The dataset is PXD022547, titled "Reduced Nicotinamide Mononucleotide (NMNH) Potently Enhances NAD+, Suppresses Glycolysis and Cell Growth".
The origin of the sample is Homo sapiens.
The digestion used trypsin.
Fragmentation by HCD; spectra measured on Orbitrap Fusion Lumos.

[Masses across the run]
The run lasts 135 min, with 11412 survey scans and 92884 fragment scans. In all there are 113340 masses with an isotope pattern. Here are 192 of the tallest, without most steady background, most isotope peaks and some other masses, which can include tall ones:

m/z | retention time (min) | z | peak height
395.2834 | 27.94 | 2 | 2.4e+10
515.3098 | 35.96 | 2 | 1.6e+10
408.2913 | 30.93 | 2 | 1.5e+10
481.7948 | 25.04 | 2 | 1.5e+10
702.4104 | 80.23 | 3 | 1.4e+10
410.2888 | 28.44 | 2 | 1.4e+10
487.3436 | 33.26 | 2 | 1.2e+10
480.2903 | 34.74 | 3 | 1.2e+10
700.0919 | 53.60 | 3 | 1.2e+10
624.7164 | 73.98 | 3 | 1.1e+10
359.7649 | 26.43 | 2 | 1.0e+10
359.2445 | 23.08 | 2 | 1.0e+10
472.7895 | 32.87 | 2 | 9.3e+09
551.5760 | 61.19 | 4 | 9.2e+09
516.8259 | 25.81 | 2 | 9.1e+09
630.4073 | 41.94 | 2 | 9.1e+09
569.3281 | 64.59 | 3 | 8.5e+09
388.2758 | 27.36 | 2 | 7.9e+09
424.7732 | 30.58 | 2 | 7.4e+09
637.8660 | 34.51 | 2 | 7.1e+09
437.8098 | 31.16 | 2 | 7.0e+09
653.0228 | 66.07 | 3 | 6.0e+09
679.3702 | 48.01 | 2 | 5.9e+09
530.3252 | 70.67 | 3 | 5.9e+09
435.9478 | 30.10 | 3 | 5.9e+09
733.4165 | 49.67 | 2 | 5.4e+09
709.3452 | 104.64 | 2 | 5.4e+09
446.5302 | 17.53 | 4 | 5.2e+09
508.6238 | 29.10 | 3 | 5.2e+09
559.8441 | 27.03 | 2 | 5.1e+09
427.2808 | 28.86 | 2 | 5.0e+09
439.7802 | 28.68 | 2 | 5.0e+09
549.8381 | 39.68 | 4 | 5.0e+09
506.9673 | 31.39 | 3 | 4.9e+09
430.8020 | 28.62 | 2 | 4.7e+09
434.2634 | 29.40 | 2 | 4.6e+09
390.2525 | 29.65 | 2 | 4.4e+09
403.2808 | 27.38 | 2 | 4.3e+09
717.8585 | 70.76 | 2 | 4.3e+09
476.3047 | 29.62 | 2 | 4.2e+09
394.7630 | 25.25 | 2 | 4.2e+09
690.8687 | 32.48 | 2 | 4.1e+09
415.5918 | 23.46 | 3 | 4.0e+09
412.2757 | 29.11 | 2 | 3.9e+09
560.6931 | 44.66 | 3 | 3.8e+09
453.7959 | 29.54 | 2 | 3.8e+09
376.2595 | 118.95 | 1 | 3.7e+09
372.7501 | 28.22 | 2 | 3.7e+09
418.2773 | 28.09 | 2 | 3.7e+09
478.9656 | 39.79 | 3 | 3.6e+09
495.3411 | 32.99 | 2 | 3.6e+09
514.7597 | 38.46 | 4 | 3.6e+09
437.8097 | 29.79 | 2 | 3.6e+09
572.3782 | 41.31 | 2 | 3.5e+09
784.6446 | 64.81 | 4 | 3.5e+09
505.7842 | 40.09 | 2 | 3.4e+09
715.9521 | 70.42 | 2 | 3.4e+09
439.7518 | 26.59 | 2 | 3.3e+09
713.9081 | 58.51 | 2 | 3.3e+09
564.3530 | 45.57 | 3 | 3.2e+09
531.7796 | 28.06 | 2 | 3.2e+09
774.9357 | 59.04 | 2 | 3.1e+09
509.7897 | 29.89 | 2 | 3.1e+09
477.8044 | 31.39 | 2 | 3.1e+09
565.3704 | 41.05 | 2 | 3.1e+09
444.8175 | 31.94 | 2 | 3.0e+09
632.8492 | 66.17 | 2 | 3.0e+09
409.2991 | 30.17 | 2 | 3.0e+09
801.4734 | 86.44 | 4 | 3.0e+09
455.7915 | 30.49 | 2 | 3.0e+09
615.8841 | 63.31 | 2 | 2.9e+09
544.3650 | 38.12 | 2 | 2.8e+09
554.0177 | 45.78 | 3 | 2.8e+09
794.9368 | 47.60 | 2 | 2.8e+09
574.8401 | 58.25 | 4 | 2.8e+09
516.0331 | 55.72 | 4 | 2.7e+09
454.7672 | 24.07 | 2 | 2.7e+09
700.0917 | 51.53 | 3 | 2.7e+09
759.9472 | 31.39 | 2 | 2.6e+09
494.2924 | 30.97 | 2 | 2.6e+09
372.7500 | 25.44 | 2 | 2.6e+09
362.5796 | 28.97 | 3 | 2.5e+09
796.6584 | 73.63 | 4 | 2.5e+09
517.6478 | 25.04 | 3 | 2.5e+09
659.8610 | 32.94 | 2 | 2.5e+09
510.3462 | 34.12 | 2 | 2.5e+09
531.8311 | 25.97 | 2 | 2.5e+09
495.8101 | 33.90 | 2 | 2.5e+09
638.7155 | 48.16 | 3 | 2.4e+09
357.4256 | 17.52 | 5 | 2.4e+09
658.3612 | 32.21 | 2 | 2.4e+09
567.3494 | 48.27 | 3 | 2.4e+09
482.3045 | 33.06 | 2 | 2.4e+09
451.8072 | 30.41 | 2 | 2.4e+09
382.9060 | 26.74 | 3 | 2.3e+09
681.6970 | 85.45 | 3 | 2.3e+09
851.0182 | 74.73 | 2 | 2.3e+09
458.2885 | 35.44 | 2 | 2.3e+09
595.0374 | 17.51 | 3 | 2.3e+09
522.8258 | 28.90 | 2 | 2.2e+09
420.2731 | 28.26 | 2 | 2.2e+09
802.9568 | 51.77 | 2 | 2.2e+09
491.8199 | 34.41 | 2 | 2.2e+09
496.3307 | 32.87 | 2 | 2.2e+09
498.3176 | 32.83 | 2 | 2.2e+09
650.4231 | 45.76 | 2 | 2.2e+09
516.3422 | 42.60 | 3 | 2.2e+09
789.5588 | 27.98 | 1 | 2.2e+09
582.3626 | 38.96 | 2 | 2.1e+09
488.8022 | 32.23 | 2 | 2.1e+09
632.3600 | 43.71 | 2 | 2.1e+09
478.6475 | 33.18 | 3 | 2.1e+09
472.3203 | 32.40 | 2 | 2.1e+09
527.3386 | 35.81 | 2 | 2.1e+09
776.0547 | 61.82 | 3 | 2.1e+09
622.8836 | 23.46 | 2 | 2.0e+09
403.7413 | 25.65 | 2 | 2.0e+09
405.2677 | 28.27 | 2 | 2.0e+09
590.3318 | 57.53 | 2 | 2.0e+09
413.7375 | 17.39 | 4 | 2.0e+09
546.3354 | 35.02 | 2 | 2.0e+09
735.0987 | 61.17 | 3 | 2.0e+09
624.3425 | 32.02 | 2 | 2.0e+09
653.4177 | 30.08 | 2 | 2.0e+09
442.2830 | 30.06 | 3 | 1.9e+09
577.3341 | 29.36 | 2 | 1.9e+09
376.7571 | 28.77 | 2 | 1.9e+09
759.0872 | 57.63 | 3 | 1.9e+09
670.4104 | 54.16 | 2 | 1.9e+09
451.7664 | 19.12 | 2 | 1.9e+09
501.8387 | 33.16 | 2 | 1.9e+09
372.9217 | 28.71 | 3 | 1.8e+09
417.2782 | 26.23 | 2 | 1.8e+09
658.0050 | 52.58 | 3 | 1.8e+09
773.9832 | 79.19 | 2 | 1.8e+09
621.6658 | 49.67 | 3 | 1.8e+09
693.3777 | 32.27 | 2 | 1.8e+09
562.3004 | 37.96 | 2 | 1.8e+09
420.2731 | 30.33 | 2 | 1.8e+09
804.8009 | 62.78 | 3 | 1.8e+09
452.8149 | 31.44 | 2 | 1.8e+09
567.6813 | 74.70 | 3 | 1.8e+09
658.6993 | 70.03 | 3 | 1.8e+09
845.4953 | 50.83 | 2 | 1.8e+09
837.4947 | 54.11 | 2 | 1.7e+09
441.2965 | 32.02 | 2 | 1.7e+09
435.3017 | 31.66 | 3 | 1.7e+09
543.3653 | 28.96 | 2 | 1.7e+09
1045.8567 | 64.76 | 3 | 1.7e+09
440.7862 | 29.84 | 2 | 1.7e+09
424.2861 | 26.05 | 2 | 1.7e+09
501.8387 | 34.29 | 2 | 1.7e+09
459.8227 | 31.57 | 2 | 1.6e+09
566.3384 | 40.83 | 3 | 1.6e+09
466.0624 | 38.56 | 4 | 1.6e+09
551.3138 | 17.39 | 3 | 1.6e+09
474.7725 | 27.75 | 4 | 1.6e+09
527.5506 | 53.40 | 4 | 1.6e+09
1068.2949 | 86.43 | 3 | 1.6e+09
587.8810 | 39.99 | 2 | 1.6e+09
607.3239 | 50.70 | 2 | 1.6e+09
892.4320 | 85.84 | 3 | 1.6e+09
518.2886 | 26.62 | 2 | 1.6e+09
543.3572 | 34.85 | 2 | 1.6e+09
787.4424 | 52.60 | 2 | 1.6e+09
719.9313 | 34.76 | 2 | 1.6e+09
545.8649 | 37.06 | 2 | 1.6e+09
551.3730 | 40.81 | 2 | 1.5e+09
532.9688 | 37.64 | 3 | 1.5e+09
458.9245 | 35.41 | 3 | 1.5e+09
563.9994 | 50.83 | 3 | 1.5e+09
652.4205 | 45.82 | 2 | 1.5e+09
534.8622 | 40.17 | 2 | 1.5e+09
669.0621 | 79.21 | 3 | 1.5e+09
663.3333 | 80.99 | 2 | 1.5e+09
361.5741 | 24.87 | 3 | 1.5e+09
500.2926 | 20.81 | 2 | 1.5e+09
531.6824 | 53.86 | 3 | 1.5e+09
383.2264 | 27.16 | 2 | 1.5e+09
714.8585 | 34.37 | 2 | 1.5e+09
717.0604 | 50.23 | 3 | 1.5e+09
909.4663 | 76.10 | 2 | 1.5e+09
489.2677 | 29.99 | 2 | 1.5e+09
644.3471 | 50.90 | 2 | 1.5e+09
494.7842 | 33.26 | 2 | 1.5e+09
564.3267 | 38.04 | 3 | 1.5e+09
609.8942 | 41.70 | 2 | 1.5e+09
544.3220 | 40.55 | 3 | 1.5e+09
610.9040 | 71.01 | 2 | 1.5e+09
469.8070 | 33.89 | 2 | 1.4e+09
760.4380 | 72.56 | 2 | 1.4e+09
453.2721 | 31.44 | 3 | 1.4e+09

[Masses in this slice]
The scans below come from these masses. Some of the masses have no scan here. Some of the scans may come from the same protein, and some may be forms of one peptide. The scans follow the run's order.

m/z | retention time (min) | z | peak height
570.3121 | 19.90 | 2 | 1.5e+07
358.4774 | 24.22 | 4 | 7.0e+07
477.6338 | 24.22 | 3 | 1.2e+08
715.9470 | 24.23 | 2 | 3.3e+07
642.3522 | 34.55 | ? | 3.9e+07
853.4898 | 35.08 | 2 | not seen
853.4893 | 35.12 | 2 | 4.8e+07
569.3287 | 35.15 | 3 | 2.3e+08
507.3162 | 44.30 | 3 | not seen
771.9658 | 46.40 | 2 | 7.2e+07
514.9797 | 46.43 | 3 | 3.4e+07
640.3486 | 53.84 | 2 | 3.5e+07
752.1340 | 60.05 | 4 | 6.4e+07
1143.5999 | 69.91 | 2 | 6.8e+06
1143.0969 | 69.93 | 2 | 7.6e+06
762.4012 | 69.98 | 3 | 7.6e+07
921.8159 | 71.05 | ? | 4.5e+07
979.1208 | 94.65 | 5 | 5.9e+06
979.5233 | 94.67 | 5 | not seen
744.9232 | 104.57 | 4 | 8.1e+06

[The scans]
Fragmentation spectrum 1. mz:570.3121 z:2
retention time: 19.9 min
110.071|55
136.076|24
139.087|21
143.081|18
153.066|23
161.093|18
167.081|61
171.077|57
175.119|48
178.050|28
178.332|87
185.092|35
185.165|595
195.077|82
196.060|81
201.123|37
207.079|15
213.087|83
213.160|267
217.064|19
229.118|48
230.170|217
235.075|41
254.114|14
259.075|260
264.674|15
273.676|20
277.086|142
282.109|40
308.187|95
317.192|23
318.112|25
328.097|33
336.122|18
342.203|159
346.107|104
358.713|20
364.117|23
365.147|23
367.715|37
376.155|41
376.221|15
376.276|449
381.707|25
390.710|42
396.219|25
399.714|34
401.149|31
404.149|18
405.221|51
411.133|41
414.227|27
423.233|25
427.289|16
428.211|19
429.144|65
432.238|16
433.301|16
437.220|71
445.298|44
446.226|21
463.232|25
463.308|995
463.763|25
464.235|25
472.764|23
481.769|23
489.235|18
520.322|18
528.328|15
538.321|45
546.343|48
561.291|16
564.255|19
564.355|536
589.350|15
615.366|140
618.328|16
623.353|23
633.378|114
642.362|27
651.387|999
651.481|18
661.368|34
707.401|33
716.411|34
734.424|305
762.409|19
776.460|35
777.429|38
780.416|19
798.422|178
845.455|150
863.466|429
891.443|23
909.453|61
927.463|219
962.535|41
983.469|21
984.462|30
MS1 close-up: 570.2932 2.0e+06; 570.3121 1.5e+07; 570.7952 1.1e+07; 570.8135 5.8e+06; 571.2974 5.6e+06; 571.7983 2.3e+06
Annotation: -
Leading candidate: unassigned

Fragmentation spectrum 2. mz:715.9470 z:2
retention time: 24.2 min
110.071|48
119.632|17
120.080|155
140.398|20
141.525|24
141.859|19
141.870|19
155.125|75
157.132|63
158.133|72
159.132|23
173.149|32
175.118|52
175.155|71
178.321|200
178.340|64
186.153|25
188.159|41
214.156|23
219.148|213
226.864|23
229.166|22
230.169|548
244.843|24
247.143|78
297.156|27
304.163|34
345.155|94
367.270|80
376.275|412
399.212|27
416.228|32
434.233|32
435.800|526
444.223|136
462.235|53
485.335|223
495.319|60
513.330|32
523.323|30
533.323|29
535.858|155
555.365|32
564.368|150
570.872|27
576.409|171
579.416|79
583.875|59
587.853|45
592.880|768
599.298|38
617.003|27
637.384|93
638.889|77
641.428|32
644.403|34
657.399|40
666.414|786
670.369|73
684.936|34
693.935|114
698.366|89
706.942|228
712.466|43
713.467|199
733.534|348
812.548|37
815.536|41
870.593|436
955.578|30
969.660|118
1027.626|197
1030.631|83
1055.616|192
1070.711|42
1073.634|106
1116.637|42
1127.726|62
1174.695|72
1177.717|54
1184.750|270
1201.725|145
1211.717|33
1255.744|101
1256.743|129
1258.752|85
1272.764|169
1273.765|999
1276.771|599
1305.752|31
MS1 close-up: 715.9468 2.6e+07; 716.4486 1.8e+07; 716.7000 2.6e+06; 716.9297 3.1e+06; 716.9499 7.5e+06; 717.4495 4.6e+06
Annotation:
mz,ion
376.275,y1 +K(+229.16)
733.534,y2 +K(+229.16)
870.593,y3 +H
969.660,y4 +V
485.335,y4++
1070.711,y5 +T
535.858,y5++
1127.726,y6 +G
564.368,y6++
1184.750,y7 +G
592.880,y7++
666.414,y8++ +F
247.143,b2 +VF
304.163,b3 +G
462.235,b5 +GT
698.366,b7 +VH
1055.616,b8 +K(+229.16)
555.365,y6-H2O++
583.875,y7-H2O++
444.223,b5-H2O
219.148,a2
670.369,a7
1027.626,a8
706.942,p-H2O++
110.071,imm H
120.080,imm F
230.169,tag ion
Leading candidate: VFGGTVHK(+229.16)K(+229.16)
Confidence: 99%

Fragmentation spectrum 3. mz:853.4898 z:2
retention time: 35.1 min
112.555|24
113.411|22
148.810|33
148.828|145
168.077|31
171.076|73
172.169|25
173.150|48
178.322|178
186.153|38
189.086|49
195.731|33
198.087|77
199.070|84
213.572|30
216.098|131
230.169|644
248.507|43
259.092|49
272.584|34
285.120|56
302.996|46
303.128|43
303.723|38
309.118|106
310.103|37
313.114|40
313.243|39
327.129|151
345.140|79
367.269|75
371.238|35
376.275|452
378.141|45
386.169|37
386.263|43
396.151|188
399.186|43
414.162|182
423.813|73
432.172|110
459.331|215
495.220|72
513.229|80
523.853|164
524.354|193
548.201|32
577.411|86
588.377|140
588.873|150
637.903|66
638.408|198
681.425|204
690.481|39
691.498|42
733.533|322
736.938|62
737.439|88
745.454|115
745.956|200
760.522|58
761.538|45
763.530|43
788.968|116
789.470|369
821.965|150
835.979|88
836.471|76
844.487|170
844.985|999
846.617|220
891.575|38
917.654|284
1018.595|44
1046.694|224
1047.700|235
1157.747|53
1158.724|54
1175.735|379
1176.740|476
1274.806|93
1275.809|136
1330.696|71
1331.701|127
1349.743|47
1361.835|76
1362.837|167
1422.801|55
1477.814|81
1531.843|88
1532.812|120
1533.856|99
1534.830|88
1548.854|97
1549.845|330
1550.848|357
Annotation:
mz,ion
376.275,y1 +K(+229.16)
733.533,y2 +K(+229.16)
846.617,y3 +L
917.654,y4 +A
1046.694,y5 +E
523.853,y5++
1175.735,y6 +E
588.377,y6++
1274.806,y7 +V
637.903,y7++
1361.835,y8 +S
681.425,y8++
745.454,y9++ +Q
788.968,y10++ +S
345.140,b3 +ESQ
432.172,b4 +S
1330.696,b10
1158.724,y6-NH3
736.938,y9-NH3++
199.070,b2-H2O
327.129,b3-H2O
414.162,b4-H2O
513.229,b5-H2O
189.086,a2
844.487,p-H2O++
844.985,p-NH3++
198.087,internal SQ-H2O
216.098,internal SQ
259.092,internal EE
285.120,internal SQS-H2O
303.128,internal SQS
230.169,tag ion
524.354,y5++ 13C
588.873,y6++ 13C
737.439,y9-NH3++ 13C
745.956,y9++ 13C
1047.700,y5 13C
1176.740,y6 13C
1275.809,y7 13C
Leading candidate: ESQSVEEALK(+229.16)K(+229.16)
Confidence: 99%

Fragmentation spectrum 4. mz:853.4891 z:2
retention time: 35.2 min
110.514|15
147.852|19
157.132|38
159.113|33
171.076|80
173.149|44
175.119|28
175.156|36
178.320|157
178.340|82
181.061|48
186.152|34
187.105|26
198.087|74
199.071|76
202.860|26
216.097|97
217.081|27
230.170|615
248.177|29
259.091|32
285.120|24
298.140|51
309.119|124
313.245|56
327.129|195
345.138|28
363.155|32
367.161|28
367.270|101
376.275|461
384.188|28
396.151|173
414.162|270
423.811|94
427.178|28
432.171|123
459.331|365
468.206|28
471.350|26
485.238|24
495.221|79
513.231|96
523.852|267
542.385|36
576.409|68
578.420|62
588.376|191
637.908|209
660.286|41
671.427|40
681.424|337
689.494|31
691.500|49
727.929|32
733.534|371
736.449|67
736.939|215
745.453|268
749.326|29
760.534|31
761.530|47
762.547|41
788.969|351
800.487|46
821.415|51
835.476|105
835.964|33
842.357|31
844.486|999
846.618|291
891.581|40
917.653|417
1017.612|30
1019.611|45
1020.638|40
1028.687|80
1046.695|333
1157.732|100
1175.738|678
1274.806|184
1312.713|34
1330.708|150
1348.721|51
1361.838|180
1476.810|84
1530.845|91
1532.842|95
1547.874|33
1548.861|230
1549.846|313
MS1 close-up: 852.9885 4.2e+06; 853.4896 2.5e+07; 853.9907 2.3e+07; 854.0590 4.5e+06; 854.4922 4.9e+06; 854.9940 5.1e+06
Same precursor as scan 3 and at about the same time. Shared peaks include scan 3's y6, y6++, y7, y7++, y8, y8++, y9++ and y10++.
Annotation:
mz,ion
376.275,y1 +K(+229.16)
733.534,y2 +K(+229.16)
846.618,y3 +L
917.653,y4 +A
1046.695,y5 +E
523.852,y5++
1175.738,y6 +E
588.376,y6++
1274.806,y7 +V
637.908,y7++
1361.838,y8 +S
681.424,y8++
745.453,y9++ +Q
788.969,y10++ +S
217.081,b2 +ES
345.138,b3 +Q
432.171,b4 +S
660.286,b6 +VE
1330.708,b10
1028.687,y5-H2O
1157.732,y6-H2O
736.449,y9-H2O++
736.939,y9-NH3++
199.071,b2-H2O
327.129,b3-H2O
414.162,b4-H2O
513.231,b5-H2O
842.357,b8-H2O
844.486,p-H2O++
198.087,internal SQ-H2O
216.097,internal SQ
259.091,internal EE
471.350,internal LK(+229.16)
542.385,internal ALK(+229.16)
671.427,internal EALK(+229.16)
230.170,tag ion
Leading candidate: ESQSVEEALK(+229.16)K(+229.16)
Confidence: 99%

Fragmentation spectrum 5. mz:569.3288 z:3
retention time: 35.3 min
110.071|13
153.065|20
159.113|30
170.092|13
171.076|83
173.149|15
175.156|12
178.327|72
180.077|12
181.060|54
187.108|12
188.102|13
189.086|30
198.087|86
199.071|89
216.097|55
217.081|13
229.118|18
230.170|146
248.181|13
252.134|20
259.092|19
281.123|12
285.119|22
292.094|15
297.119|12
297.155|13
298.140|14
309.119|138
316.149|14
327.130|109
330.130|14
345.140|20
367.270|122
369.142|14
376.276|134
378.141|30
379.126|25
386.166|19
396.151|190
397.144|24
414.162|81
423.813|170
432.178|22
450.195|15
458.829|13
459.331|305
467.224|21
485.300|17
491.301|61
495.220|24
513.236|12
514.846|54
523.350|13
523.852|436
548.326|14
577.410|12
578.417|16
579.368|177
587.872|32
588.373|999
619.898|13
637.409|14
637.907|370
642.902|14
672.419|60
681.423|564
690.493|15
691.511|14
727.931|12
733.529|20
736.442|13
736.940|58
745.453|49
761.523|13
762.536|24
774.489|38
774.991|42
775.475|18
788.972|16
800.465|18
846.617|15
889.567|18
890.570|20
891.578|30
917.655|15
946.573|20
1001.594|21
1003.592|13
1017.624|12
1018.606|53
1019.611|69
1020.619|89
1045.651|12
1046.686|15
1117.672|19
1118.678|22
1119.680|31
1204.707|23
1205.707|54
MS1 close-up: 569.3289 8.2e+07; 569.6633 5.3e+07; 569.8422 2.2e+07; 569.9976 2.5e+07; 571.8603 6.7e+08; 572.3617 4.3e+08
The same neutral mass as scan 3, at another charge and at about the same time. Shared peaks include scan 3's y3, y4, y5++, y6++, y7++, y8++, y9++ and y10++.
Annotation:
mz,ion
376.276,y1 +K(+229.16)
733.529,y2 +K(+229.16)
367.270,y2++
846.617,y3 +L
423.813,y3++
917.655,y4 +A
459.331,y4++
523.852,y5++ +E
588.373,y6++ +E
637.907,y7++ +V
681.423,y8++ +S
745.453,y9++ +Q
788.972,y10++ +S
217.081,b2 +ES
345.140,b3 +Q
514.846,y5-H2O++
579.368,y6-H2O++
672.419,y8-H2O++
736.442,y9-H2O++
736.940,y9-NH3++
199.071,b2-H2O
327.130,b3-H2O
414.162,b4-H2O
189.086,a2
159.113,internal SV-CO
187.108,internal SV
188.102,internal SQ-CO
198.087,internal SQ-H2O
216.097,internal SQ
229.118,internal VE
259.092,internal EE
298.140,internal SVE-H2O
316.149,internal SVE
330.130,internal EEA
230.170,tag ion
Leading candidate: ESQSVEEALK(+229.16)K(+229.16)
Confidence: 99%

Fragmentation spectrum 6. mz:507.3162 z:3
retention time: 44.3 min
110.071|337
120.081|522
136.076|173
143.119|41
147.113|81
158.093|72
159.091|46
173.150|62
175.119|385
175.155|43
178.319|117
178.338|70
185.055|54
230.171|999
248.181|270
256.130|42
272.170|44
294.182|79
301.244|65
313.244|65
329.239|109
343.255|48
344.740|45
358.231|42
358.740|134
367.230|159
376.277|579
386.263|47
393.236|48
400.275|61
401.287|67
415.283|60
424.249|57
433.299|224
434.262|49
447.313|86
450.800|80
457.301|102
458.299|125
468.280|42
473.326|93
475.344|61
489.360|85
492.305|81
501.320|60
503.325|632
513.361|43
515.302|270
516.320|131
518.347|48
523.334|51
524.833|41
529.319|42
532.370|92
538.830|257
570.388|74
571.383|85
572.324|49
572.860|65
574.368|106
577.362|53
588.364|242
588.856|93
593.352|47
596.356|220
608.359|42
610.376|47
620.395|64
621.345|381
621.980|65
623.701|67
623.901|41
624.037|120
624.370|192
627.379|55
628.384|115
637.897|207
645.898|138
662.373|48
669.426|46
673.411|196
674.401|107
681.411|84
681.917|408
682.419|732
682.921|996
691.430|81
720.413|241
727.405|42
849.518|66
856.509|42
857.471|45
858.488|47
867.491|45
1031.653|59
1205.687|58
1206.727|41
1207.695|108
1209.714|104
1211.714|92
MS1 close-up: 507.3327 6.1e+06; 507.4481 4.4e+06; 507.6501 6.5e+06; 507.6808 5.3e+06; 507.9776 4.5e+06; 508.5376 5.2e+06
Annotation:
mz,ion
175.119,y1 +R
503.325,y7++
596.356,y9++ +AD
329.239,b1 +(+229.16)-V
400.275,b2 +A
515.302,b3 +D
572.324,b4 +G
538.830,b6++ +FK(+229.16)
588.364,b7++ +V
637.897,b8++ +V
673.411,b9++ +A
158.093,y1-NH3
301.244,a1
120.081,imm F
230.171,tag ion
Leading candidate: (+229.16)-VADGFK(+229.16)VVAR
Confidence: 99%

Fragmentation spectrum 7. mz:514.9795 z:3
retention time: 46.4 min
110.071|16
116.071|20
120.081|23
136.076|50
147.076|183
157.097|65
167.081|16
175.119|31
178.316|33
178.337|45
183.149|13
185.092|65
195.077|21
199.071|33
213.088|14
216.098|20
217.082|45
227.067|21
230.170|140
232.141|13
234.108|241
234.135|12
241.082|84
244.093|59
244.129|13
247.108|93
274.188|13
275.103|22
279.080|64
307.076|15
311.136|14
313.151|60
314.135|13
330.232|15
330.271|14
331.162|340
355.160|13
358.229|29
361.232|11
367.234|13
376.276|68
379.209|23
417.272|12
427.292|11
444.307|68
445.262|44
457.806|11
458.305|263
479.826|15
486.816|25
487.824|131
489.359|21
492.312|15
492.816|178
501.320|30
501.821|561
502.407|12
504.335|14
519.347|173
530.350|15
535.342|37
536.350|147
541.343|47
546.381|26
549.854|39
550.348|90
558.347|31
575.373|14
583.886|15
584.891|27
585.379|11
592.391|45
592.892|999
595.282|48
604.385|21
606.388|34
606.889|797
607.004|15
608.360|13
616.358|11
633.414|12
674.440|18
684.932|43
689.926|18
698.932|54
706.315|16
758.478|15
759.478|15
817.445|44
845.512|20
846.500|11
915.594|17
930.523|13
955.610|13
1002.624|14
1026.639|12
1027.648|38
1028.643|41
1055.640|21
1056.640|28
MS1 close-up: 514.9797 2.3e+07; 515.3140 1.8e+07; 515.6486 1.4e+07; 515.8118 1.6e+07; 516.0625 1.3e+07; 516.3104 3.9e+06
Annotation:
mz,ion
147.076,y1 +Q
234.108,y2 +S
331.162,y3 +P
358.229,b2 +(+229.16)-GA
445.262,b3 +S
558.347,b4 +L
458.305,b5++ +K(+229.16)
501.821,b6++ +S
550.348,b7++ +P
606.889,b8++ +L
698.932,b10++ +PS
216.098,y2-H2O
217.082,y2-NH3
313.151,y3-H2O
314.135,y3-NH3
492.816,b6-H2O++
541.343,b7-H2O++
689.926,b10-H2O++
330.232,a2
530.350,a4
157.097,internal SP-CO
167.081,internal SP-H2O
185.092,internal SP
230.170,tag ion
Leading candidate: (+229.16)-GASLK(+229.16)SPLPSQ
Confidence: 99%

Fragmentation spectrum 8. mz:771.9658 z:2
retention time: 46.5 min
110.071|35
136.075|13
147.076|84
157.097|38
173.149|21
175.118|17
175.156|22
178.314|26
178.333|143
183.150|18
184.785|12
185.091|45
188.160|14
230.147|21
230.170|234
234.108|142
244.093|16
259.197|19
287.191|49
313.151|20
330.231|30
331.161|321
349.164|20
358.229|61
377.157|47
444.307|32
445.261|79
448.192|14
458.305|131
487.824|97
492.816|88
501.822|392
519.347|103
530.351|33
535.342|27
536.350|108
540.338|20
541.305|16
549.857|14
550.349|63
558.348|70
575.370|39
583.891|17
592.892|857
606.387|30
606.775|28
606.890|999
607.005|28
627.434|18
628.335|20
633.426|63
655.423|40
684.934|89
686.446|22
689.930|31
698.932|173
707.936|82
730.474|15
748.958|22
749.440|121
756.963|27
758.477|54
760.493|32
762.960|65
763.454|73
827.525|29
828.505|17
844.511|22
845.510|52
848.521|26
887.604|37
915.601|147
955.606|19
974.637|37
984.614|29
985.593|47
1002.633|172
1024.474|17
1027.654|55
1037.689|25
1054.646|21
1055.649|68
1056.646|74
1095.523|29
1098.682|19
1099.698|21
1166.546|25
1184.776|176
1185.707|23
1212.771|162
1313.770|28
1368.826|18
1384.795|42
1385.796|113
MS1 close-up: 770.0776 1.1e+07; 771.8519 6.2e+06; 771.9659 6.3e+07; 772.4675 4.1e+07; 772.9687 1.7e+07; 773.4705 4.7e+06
Same neutral mass as scan 7, in a different charge state and at about the same time. Shared peaks include that scan's b5++, b6++, b7++, b8++, b10++, y1, y2 and y3.
Annotation:
mz,ion
147.076,y1 +Q
234.108,y2 +S
331.161,y3 +P
541.305,y5 +PL
628.335,y6 +S
985.593,y7 +K(+229.16)
1098.682,y8 +L
1185.707,y9 +S
287.191,b1 +(+229.16)-G
358.229,b2 +A
445.261,b3 +S
558.348,b4 +L
915.601,b5 +K(+229.16)
458.305,b5++
1002.633,b6 +S
501.822,b6++
1099.698,b7 +P
550.349,b7++
1212.771,b8 +L
606.890,b8++
655.423,b9++ +P
698.932,b10++ +S
313.151,y3-H2O
540.338,b4-H2O
984.614,b6-H2O
492.816,b6-H2O++
689.930,b10-H2O++
259.197,a1
330.231,a2
530.351,a4
887.604,a5
974.637,a6
1184.776,a8
762.960,p-H2O++
763.454,p-NH3++
157.097,internal SP-CO
185.091,internal SP
230.170,tag ion
Leading candidate: (+229.16)-GASLK(+229.16)SPLPSQ
Confidence: 99%

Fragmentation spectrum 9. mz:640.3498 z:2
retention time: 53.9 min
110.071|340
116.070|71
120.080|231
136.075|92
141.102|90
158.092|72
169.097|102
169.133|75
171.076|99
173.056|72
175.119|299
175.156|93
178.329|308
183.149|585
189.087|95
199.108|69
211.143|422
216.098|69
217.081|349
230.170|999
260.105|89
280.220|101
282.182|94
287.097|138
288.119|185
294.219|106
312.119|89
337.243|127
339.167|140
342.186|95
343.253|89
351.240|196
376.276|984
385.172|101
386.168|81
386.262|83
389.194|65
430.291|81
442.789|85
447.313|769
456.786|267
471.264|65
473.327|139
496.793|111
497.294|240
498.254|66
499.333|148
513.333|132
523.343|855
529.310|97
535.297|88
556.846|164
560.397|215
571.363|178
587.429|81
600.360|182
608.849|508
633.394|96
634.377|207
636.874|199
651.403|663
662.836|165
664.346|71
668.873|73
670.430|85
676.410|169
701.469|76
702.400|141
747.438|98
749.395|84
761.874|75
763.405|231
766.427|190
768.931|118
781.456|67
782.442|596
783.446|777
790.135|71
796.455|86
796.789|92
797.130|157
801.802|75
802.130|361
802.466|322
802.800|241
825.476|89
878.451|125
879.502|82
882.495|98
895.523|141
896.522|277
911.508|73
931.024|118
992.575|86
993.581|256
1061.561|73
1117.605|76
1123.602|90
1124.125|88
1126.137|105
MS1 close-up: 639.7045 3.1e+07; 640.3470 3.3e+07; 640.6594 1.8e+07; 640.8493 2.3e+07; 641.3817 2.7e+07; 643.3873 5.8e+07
Annotation:
mz,ion
376.276,y1 +K(+229.16)
523.343,y2 +F
651.403,y3 +Q
782.442,y4 +M
895.523,y5 +L
992.575,y6 +P
496.793,y6++
217.081,b2 +TD
288.119,b3 +A
385.172,b4 +P
498.254,b5 +L
633.394,y3-H2O
634.377,y3-NH3
189.087,a2
282.182,internal APL
342.186,internal PLM
120.080,imm F
230.170,tag ion
Leading candidate: TDAPLMQFK(+229.16)
Confidence: 99%

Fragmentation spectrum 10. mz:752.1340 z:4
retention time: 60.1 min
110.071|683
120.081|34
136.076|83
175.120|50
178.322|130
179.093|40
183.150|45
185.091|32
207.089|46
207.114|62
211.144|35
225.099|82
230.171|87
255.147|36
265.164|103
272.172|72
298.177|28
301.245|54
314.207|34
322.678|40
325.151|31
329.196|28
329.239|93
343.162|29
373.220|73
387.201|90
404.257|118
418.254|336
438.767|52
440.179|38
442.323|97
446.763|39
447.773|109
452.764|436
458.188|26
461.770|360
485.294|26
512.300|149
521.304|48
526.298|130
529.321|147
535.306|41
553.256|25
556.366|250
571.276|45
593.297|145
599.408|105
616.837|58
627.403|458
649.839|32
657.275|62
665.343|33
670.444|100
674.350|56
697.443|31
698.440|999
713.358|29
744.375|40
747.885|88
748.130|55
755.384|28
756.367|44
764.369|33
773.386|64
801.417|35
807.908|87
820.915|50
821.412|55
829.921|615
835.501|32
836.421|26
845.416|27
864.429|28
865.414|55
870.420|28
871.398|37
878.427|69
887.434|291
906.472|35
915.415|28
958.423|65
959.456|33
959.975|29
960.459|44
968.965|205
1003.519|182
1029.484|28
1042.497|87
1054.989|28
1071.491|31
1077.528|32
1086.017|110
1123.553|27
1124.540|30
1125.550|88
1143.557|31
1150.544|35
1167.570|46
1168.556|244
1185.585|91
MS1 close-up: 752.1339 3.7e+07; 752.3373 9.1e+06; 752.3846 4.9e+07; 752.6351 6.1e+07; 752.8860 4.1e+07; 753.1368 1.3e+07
Annotation:
mz,ion
175.120,y1 +R
272.172,y2 +P
373.220,y3 +T
529.321,y4 +R
265.164,y4++
322.678,y5++ +D
773.386,y6 +E
387.201,y6++
1185.585,y10
593.297,y10++
649.839,y11++ +L
801.417,y14++ +TTT
829.921,y15++ +G
887.434,y16++ +N(+0.98)
968.965,y17++ +Y
1042.497,y18++ +F
1086.017,y19++ +S
329.239,b1 +(+229.16)-V
442.323,b2 +I
556.366,b3 +N
627.403,b4 +A
698.440,b5 +A
835.501,b6 +H
418.254,b6++
461.770,b7++ +S
535.306,b8++ +F
616.837,b9++ +Y
674.350,b10++ +N(+0.98)
255.147,y2-NH3
755.384,y6-H2O
756.367,y6-NH3
871.398,y7-NH3
958.423,y8-NH3
1167.570,y10-H2O
1168.556,y10-NH3
820.915,y15-H2O++
821.412,y15-NH3++
960.459,y17-NH3++
452.764,b7-H2O++
526.298,b8-H2O++
665.343,b10-H2O++
744.375,b12-H2O++
301.245,a1
599.408,a4
670.444,a5
747.885,p-NH3++++
183.150,internal LP-CO
207.089,internal HS-H2O
211.144,internal LP
225.099,internal HS
298.177,internal PIS
657.275,internal PISDED
110.071,imm H
120.081,imm F
136.076,imm Y
230.171,tag ion
748.130,p-NH3++++ 13C
Leading candidate: (+229.16)-VINAAHSFYN(+0.98)GTTTLPISDEDRTPR
Confidence: 99%

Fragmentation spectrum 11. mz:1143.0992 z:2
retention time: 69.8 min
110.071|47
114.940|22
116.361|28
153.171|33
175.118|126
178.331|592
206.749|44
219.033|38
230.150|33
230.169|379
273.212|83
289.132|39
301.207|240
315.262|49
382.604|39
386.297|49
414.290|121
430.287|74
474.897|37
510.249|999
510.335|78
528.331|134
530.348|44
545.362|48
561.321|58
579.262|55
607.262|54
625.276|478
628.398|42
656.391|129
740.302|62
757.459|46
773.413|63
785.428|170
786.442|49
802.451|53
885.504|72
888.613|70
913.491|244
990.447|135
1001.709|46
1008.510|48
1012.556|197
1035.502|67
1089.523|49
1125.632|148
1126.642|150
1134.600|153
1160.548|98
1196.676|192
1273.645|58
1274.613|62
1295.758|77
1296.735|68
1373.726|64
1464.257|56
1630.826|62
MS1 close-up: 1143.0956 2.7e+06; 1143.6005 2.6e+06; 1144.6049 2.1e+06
Annotation:
mz,ion
175.118,y1 +R
510.249,y4 +GFM
625.276,y5 +N(+0.98)
740.302,y6 +D
990.447,y8 +HI
1089.523,y9 +V
1160.548,y10 +A
1273.645,y11 +I
301.207,b1 +(+229.16)-A
414.290,b2 +L
528.331,b3 +N
656.391,b4 +Q
785.428,b5 +E
913.491,b6 +Q
1012.556,b7 +V
1125.632,b8 +I
1196.676,b9 +A
1295.758,b10 +V
289.132,y2-NH3
273.212,a1
386.297,a2
628.398,a4
110.071,imm H
230.169,tag ion
1126.642,b8 13C
Leading candidate: (+229.16)-ALNQEQVIAVHIDN(+0.98)GFMR
Confidence: 99%

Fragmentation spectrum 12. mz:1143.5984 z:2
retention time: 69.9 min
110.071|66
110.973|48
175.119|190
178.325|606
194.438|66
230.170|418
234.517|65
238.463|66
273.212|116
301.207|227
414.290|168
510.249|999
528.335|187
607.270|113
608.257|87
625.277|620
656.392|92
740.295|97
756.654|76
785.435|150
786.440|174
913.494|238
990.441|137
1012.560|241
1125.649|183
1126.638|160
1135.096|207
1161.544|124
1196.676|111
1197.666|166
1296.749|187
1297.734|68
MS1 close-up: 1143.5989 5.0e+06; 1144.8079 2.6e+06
Annotation:
mz,ion
175.119,y1 +R
510.249,y4 +GFM
625.277,y5 +N(+0.98)
740.295,y6 +D
990.441,y8 +HI
301.207,b1 +(+229.16)-A
414.290,b2 +L
528.335,b3 +N
656.392,b4 +Q
785.435,b5 +E
913.494,b6 +Q
1012.560,b7 +V
1125.649,b8 +I
1196.676,b9 +A
608.257,y5-NH3
273.212,a1
110.071,imm H
230.170,tag ion
786.440,b5 13C
Leading candidate: (+229.16)-ALNQEQVIAVHIDN(+0.98)GFMR via the M+1 peak
Confidence: 90%

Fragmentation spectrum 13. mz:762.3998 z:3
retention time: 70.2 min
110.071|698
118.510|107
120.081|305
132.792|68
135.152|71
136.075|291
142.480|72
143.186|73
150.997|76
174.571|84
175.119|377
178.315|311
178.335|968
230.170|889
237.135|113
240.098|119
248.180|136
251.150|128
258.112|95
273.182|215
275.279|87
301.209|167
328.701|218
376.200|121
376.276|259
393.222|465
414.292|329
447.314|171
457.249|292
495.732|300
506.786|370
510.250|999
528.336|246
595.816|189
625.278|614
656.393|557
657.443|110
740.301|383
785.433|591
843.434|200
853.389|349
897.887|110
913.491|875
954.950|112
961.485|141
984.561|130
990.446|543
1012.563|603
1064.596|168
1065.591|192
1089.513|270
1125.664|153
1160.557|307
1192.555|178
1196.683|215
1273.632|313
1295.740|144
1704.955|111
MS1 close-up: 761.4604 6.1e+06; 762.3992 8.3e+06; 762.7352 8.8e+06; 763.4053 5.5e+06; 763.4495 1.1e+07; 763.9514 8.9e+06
The same neutral mass as scan 11, at another charge and at about the same time. The peaks in common include scan 11's y1, y4, y5, y6, y8, y9, y10 and y11.
Annotation:
mz,ion
175.119,y1 +R
510.250,y4 +GFM
625.278,y5 +N(+0.98)
740.301,y6 +D
853.389,y7 +I
990.446,y8 +H
495.732,y8++
1089.513,y9 +V
1160.557,y10 +A
1273.632,y11 +I
301.209,b1 +(+229.16)-A
414.292,b2 +L
528.336,b3 +N
656.393,b4 +Q
785.433,b5 +E
913.491,b6 +Q
1012.563,b7 +V
1125.664,b8 +I
1196.683,b9 +A
1295.740,b10 +V
237.135,internal VH
251.150,internal HI
110.071,imm H
120.081,imm F
230.170,tag ion
Leading candidate: (+229.16)-ALNQEQVIAVHIDN(+0.98)GFMR
Confidence: 99%

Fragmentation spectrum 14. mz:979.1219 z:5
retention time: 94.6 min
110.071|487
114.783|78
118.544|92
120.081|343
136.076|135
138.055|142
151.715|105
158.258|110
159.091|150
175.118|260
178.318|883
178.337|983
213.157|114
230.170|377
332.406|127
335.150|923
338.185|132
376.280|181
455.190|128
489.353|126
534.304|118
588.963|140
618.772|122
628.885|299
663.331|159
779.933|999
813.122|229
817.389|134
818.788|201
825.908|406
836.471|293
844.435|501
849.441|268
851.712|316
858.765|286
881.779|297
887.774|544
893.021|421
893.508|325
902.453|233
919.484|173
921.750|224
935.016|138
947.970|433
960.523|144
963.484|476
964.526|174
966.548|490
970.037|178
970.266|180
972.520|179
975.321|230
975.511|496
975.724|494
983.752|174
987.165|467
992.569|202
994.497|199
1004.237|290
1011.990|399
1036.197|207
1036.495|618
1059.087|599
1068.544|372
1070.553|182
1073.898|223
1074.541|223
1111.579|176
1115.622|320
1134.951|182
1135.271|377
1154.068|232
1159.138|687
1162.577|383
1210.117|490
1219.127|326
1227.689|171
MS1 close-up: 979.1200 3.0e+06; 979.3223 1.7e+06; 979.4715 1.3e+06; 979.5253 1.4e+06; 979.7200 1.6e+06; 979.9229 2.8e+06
Annotation:
mz,ion
175.118,y1 +R
335.150,y2 +C(+57.02)
779.933,y12++
836.471,y13++ +L
893.021,y14++ +L
966.548,y15++ +F
1059.087,y17++ +NA
1115.622,y18++ +L
1159.138,y19++ +S
1227.689,y20++ +H
818.788,y20+++
663.331,b4
825.908,b10++
947.970,b12++ +LM
1011.990,b13++ +Q
1068.544,b14++ +I
1162.577,b16++ +TS
1219.127,b17++ +L
858.765,b18+++ +H
887.774,b19+++ +S
963.484,b21+++ +LN
987.165,b22+++ +A
1036.197,b23+++ +F
1073.898,b24+++ +L
1111.579,b25+++ +L
817.389,b10-NH3++
1154.068,b16-NH3++
1210.117,b17-H2O++
975.321,p-H2O^5
975.511,p-NH3^5
110.071,imm H
120.081,imm F
230.170,tag ion
Leading candidate: (+229.16)-AC(+57.02)TTEEDQEK(+229.16)LMQITSLHSLNAFLLPIK(+229.16)TVGVQGDC(+57.02)R via the M+1 peak
Confidence: 90%

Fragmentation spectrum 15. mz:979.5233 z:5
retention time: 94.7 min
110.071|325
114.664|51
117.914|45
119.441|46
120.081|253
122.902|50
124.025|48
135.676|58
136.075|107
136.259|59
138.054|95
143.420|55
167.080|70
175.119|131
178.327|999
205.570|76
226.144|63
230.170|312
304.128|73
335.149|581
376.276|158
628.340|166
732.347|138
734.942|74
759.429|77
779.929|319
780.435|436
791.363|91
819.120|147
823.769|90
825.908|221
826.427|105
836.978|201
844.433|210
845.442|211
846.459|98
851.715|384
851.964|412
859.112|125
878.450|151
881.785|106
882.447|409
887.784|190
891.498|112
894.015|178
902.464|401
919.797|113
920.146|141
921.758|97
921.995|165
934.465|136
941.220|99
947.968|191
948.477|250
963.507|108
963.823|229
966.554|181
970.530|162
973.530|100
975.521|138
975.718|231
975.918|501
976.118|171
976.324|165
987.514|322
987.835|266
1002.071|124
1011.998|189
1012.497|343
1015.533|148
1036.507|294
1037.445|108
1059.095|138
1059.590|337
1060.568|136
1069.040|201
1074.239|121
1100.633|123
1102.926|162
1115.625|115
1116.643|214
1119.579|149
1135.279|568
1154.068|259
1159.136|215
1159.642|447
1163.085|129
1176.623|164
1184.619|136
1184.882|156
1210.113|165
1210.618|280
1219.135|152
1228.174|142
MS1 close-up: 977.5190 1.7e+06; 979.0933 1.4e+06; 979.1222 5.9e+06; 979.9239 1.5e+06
Annotation:
mz,ion
175.119,y1 +R
335.149,y2 +C(+57.02)
779.929,y12++
966.554,y15++ +FLL
1002.071,y16++ +A
1059.095,y17++ +N
1115.625,y18++ +L
1159.136,y19++ +S
825.908,b10++
882.447,b11++ +L
947.968,b12++ +M
1011.998,b13++ +Q
1219.135,b17++
887.784,b19+++ +HS
963.507,b21+++ +LN
1154.068,b16-NH3++
1210.113,b17-H2O++
1210.618,b17-NH3++
975.521,p-NH3^5
110.071,imm H
120.081,imm F
230.170,tag ion
780.435,y12++ 13C
948.477,b12++ 13C
975.718,p-NH3^5 13C
975.918,p-NH3^5 13C2
976.118,p-NH3^5 13C3
1012.497,b13++ 13C
1059.590,y17++ 13C
1159.642,y19++ 13C
Leading candidate: (+229.16)-AC(+57.02)TTEEDQEK(+229.16)LMQITSLHSLNAFLLPIK(+229.16)TVGVQGDC(+57.02)R via the M+3 peak
Confidence: 85%

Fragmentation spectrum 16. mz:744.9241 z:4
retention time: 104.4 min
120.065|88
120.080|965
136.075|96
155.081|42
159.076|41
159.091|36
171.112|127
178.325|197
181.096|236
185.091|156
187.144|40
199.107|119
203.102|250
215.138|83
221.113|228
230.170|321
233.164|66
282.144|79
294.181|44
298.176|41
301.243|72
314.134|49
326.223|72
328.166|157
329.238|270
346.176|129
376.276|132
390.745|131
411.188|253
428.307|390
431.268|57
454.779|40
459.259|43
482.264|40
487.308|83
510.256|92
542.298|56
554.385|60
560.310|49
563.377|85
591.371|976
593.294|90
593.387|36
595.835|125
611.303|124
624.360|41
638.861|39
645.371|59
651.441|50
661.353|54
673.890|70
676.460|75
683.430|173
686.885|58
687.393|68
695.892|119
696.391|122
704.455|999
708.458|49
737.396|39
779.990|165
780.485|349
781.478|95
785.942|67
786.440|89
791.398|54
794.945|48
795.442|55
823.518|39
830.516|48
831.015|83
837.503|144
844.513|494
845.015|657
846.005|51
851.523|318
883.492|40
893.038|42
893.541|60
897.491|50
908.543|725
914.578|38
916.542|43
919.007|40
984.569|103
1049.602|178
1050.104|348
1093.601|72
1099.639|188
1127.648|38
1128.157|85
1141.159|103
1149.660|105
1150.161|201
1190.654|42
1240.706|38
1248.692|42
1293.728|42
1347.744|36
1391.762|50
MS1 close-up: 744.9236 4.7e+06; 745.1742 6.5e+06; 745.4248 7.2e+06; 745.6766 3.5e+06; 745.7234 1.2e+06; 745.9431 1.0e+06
Annotation:
mz,ion
120.065,y1 +T
221.113,y2 +T
329.238,b1 +(+229.16)-V
428.307,b2 +V
591.371,b3 +Y
704.455,b4 +I
851.523,b5 +F
908.543,b6 +G
779.990,b10++
844.513,b11++ +E
893.038,b12++ +P
1049.602,b15++ +PTD
1149.660,b17++ +VT
203.102,y2-H2O
661.353,y6-H2O
301.243,a1
563.377,a3
676.460,a4
155.081,internal GP
171.112,internal PT-CO
181.096,internal PT-H2O
187.144,internal LT-CO
199.107,internal PT
215.138,internal LT
294.181,internal PPV
298.176,internal VTP
314.134,internal PTD
328.166,internal PTF-H2O
346.176,internal PTF
411.188,internal PPTD
459.259,internal PTFL
487.308,internal K(+229.16)E
510.256,internal PPTDV
554.385,internal PVK(+229.16)
560.310,internal PTFLT
611.303,internal PPTDVT
651.441,internal PPVK(+229.16)
683.430,internal PVK(+229.16)E
780.485,internal PPVK(+229.16)E
120.080,imm F
136.075,imm Y
230.170,tag ion
845.015,b11++ 13C
893.541,b12++ 13C
1050.104,b15++ 13C
1150.161,b17++ 13C
Leading candidate: (+229.16)-VVYIFGPPVK(+229.16)EPPTDVTPTFLTT
Confidence: 99%

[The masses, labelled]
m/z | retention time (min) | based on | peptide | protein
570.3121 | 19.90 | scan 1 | unassigned | -
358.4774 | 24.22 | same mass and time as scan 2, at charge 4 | VFGGTVHK(+229.16)K(+229.16) | GMPS
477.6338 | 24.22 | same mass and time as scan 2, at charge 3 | VFGGTVHK(+229.16)K(+229.16) | GMPS
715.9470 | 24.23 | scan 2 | VFGGTVHK(+229.16)K(+229.16) | GMPS
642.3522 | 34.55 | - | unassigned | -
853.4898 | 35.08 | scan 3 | ESQSVEEALK(+229.16)K(+229.16) | GMPS
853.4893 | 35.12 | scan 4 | ESQSVEEALK(+229.16)K(+229.16) | GMPS
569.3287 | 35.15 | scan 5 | ESQSVEEALK(+229.16)K(+229.16) | GMPS
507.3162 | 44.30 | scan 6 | (+229.16)-VADGFK(+229.16)VVAR | GMPS
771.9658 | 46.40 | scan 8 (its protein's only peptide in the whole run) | (+229.16)-GASLK(+229.16)SPLPSQ | MRPL52 (rests on one peptide)
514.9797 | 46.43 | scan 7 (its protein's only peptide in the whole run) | (+229.16)-GASLK(+229.16)SPLPSQ | MRPL52 (rests on one peptide)
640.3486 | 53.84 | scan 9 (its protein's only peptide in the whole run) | TDAPLMQFK(+229.16) | TRMT1L (rests on one peptide)
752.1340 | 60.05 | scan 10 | (+229.16)-VINAAHSFYN(+0.98)GTTTLPISDEDRTPR | GMPS
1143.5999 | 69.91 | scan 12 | (+229.16)-ALNQEQVIAVHIDN(+0.98)GFMR via the M+1 peak | GMPS
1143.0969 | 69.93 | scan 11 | (+229.16)-ALNQEQVIAVHIDN(+0.98)GFMR | GMPS
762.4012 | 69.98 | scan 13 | (+229.16)-ALNQEQVIAVHIDN(+0.98)GFMR | GMPS
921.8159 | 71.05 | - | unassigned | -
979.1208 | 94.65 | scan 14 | (+229.16)-AC(+57.02)TTEEDQEK(+229.16)LMQITSLHSLNAFLLPIK(+229.16)TVGVQGDC(+57.02)R via the M+1 peak | GMPS
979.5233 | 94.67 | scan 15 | (+229.16)-AC(+57.02)TTEEDQEK(+229.16)LMQITSLHSLNAFLLPIK(+229.16)TVGVQGDC(+57.02)R via the M+3 peak | GMPS
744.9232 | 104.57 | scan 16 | (+229.16)-VVYIFGPPVK(+229.16)EPPTDVTPTFLTT | GMPS

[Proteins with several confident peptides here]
- Scans 2, 3, 4, 5, 6, 10, 11, 12, 13, 14, 15 and 16: 7 peptides of GMP synthase [glutamine-hydrolyzing] (GMPS, P49915). These scans cover residues 113-121, 160-169, 259-276, 279-289, 296-320, 488-524 and 560-582 of its 693 residues.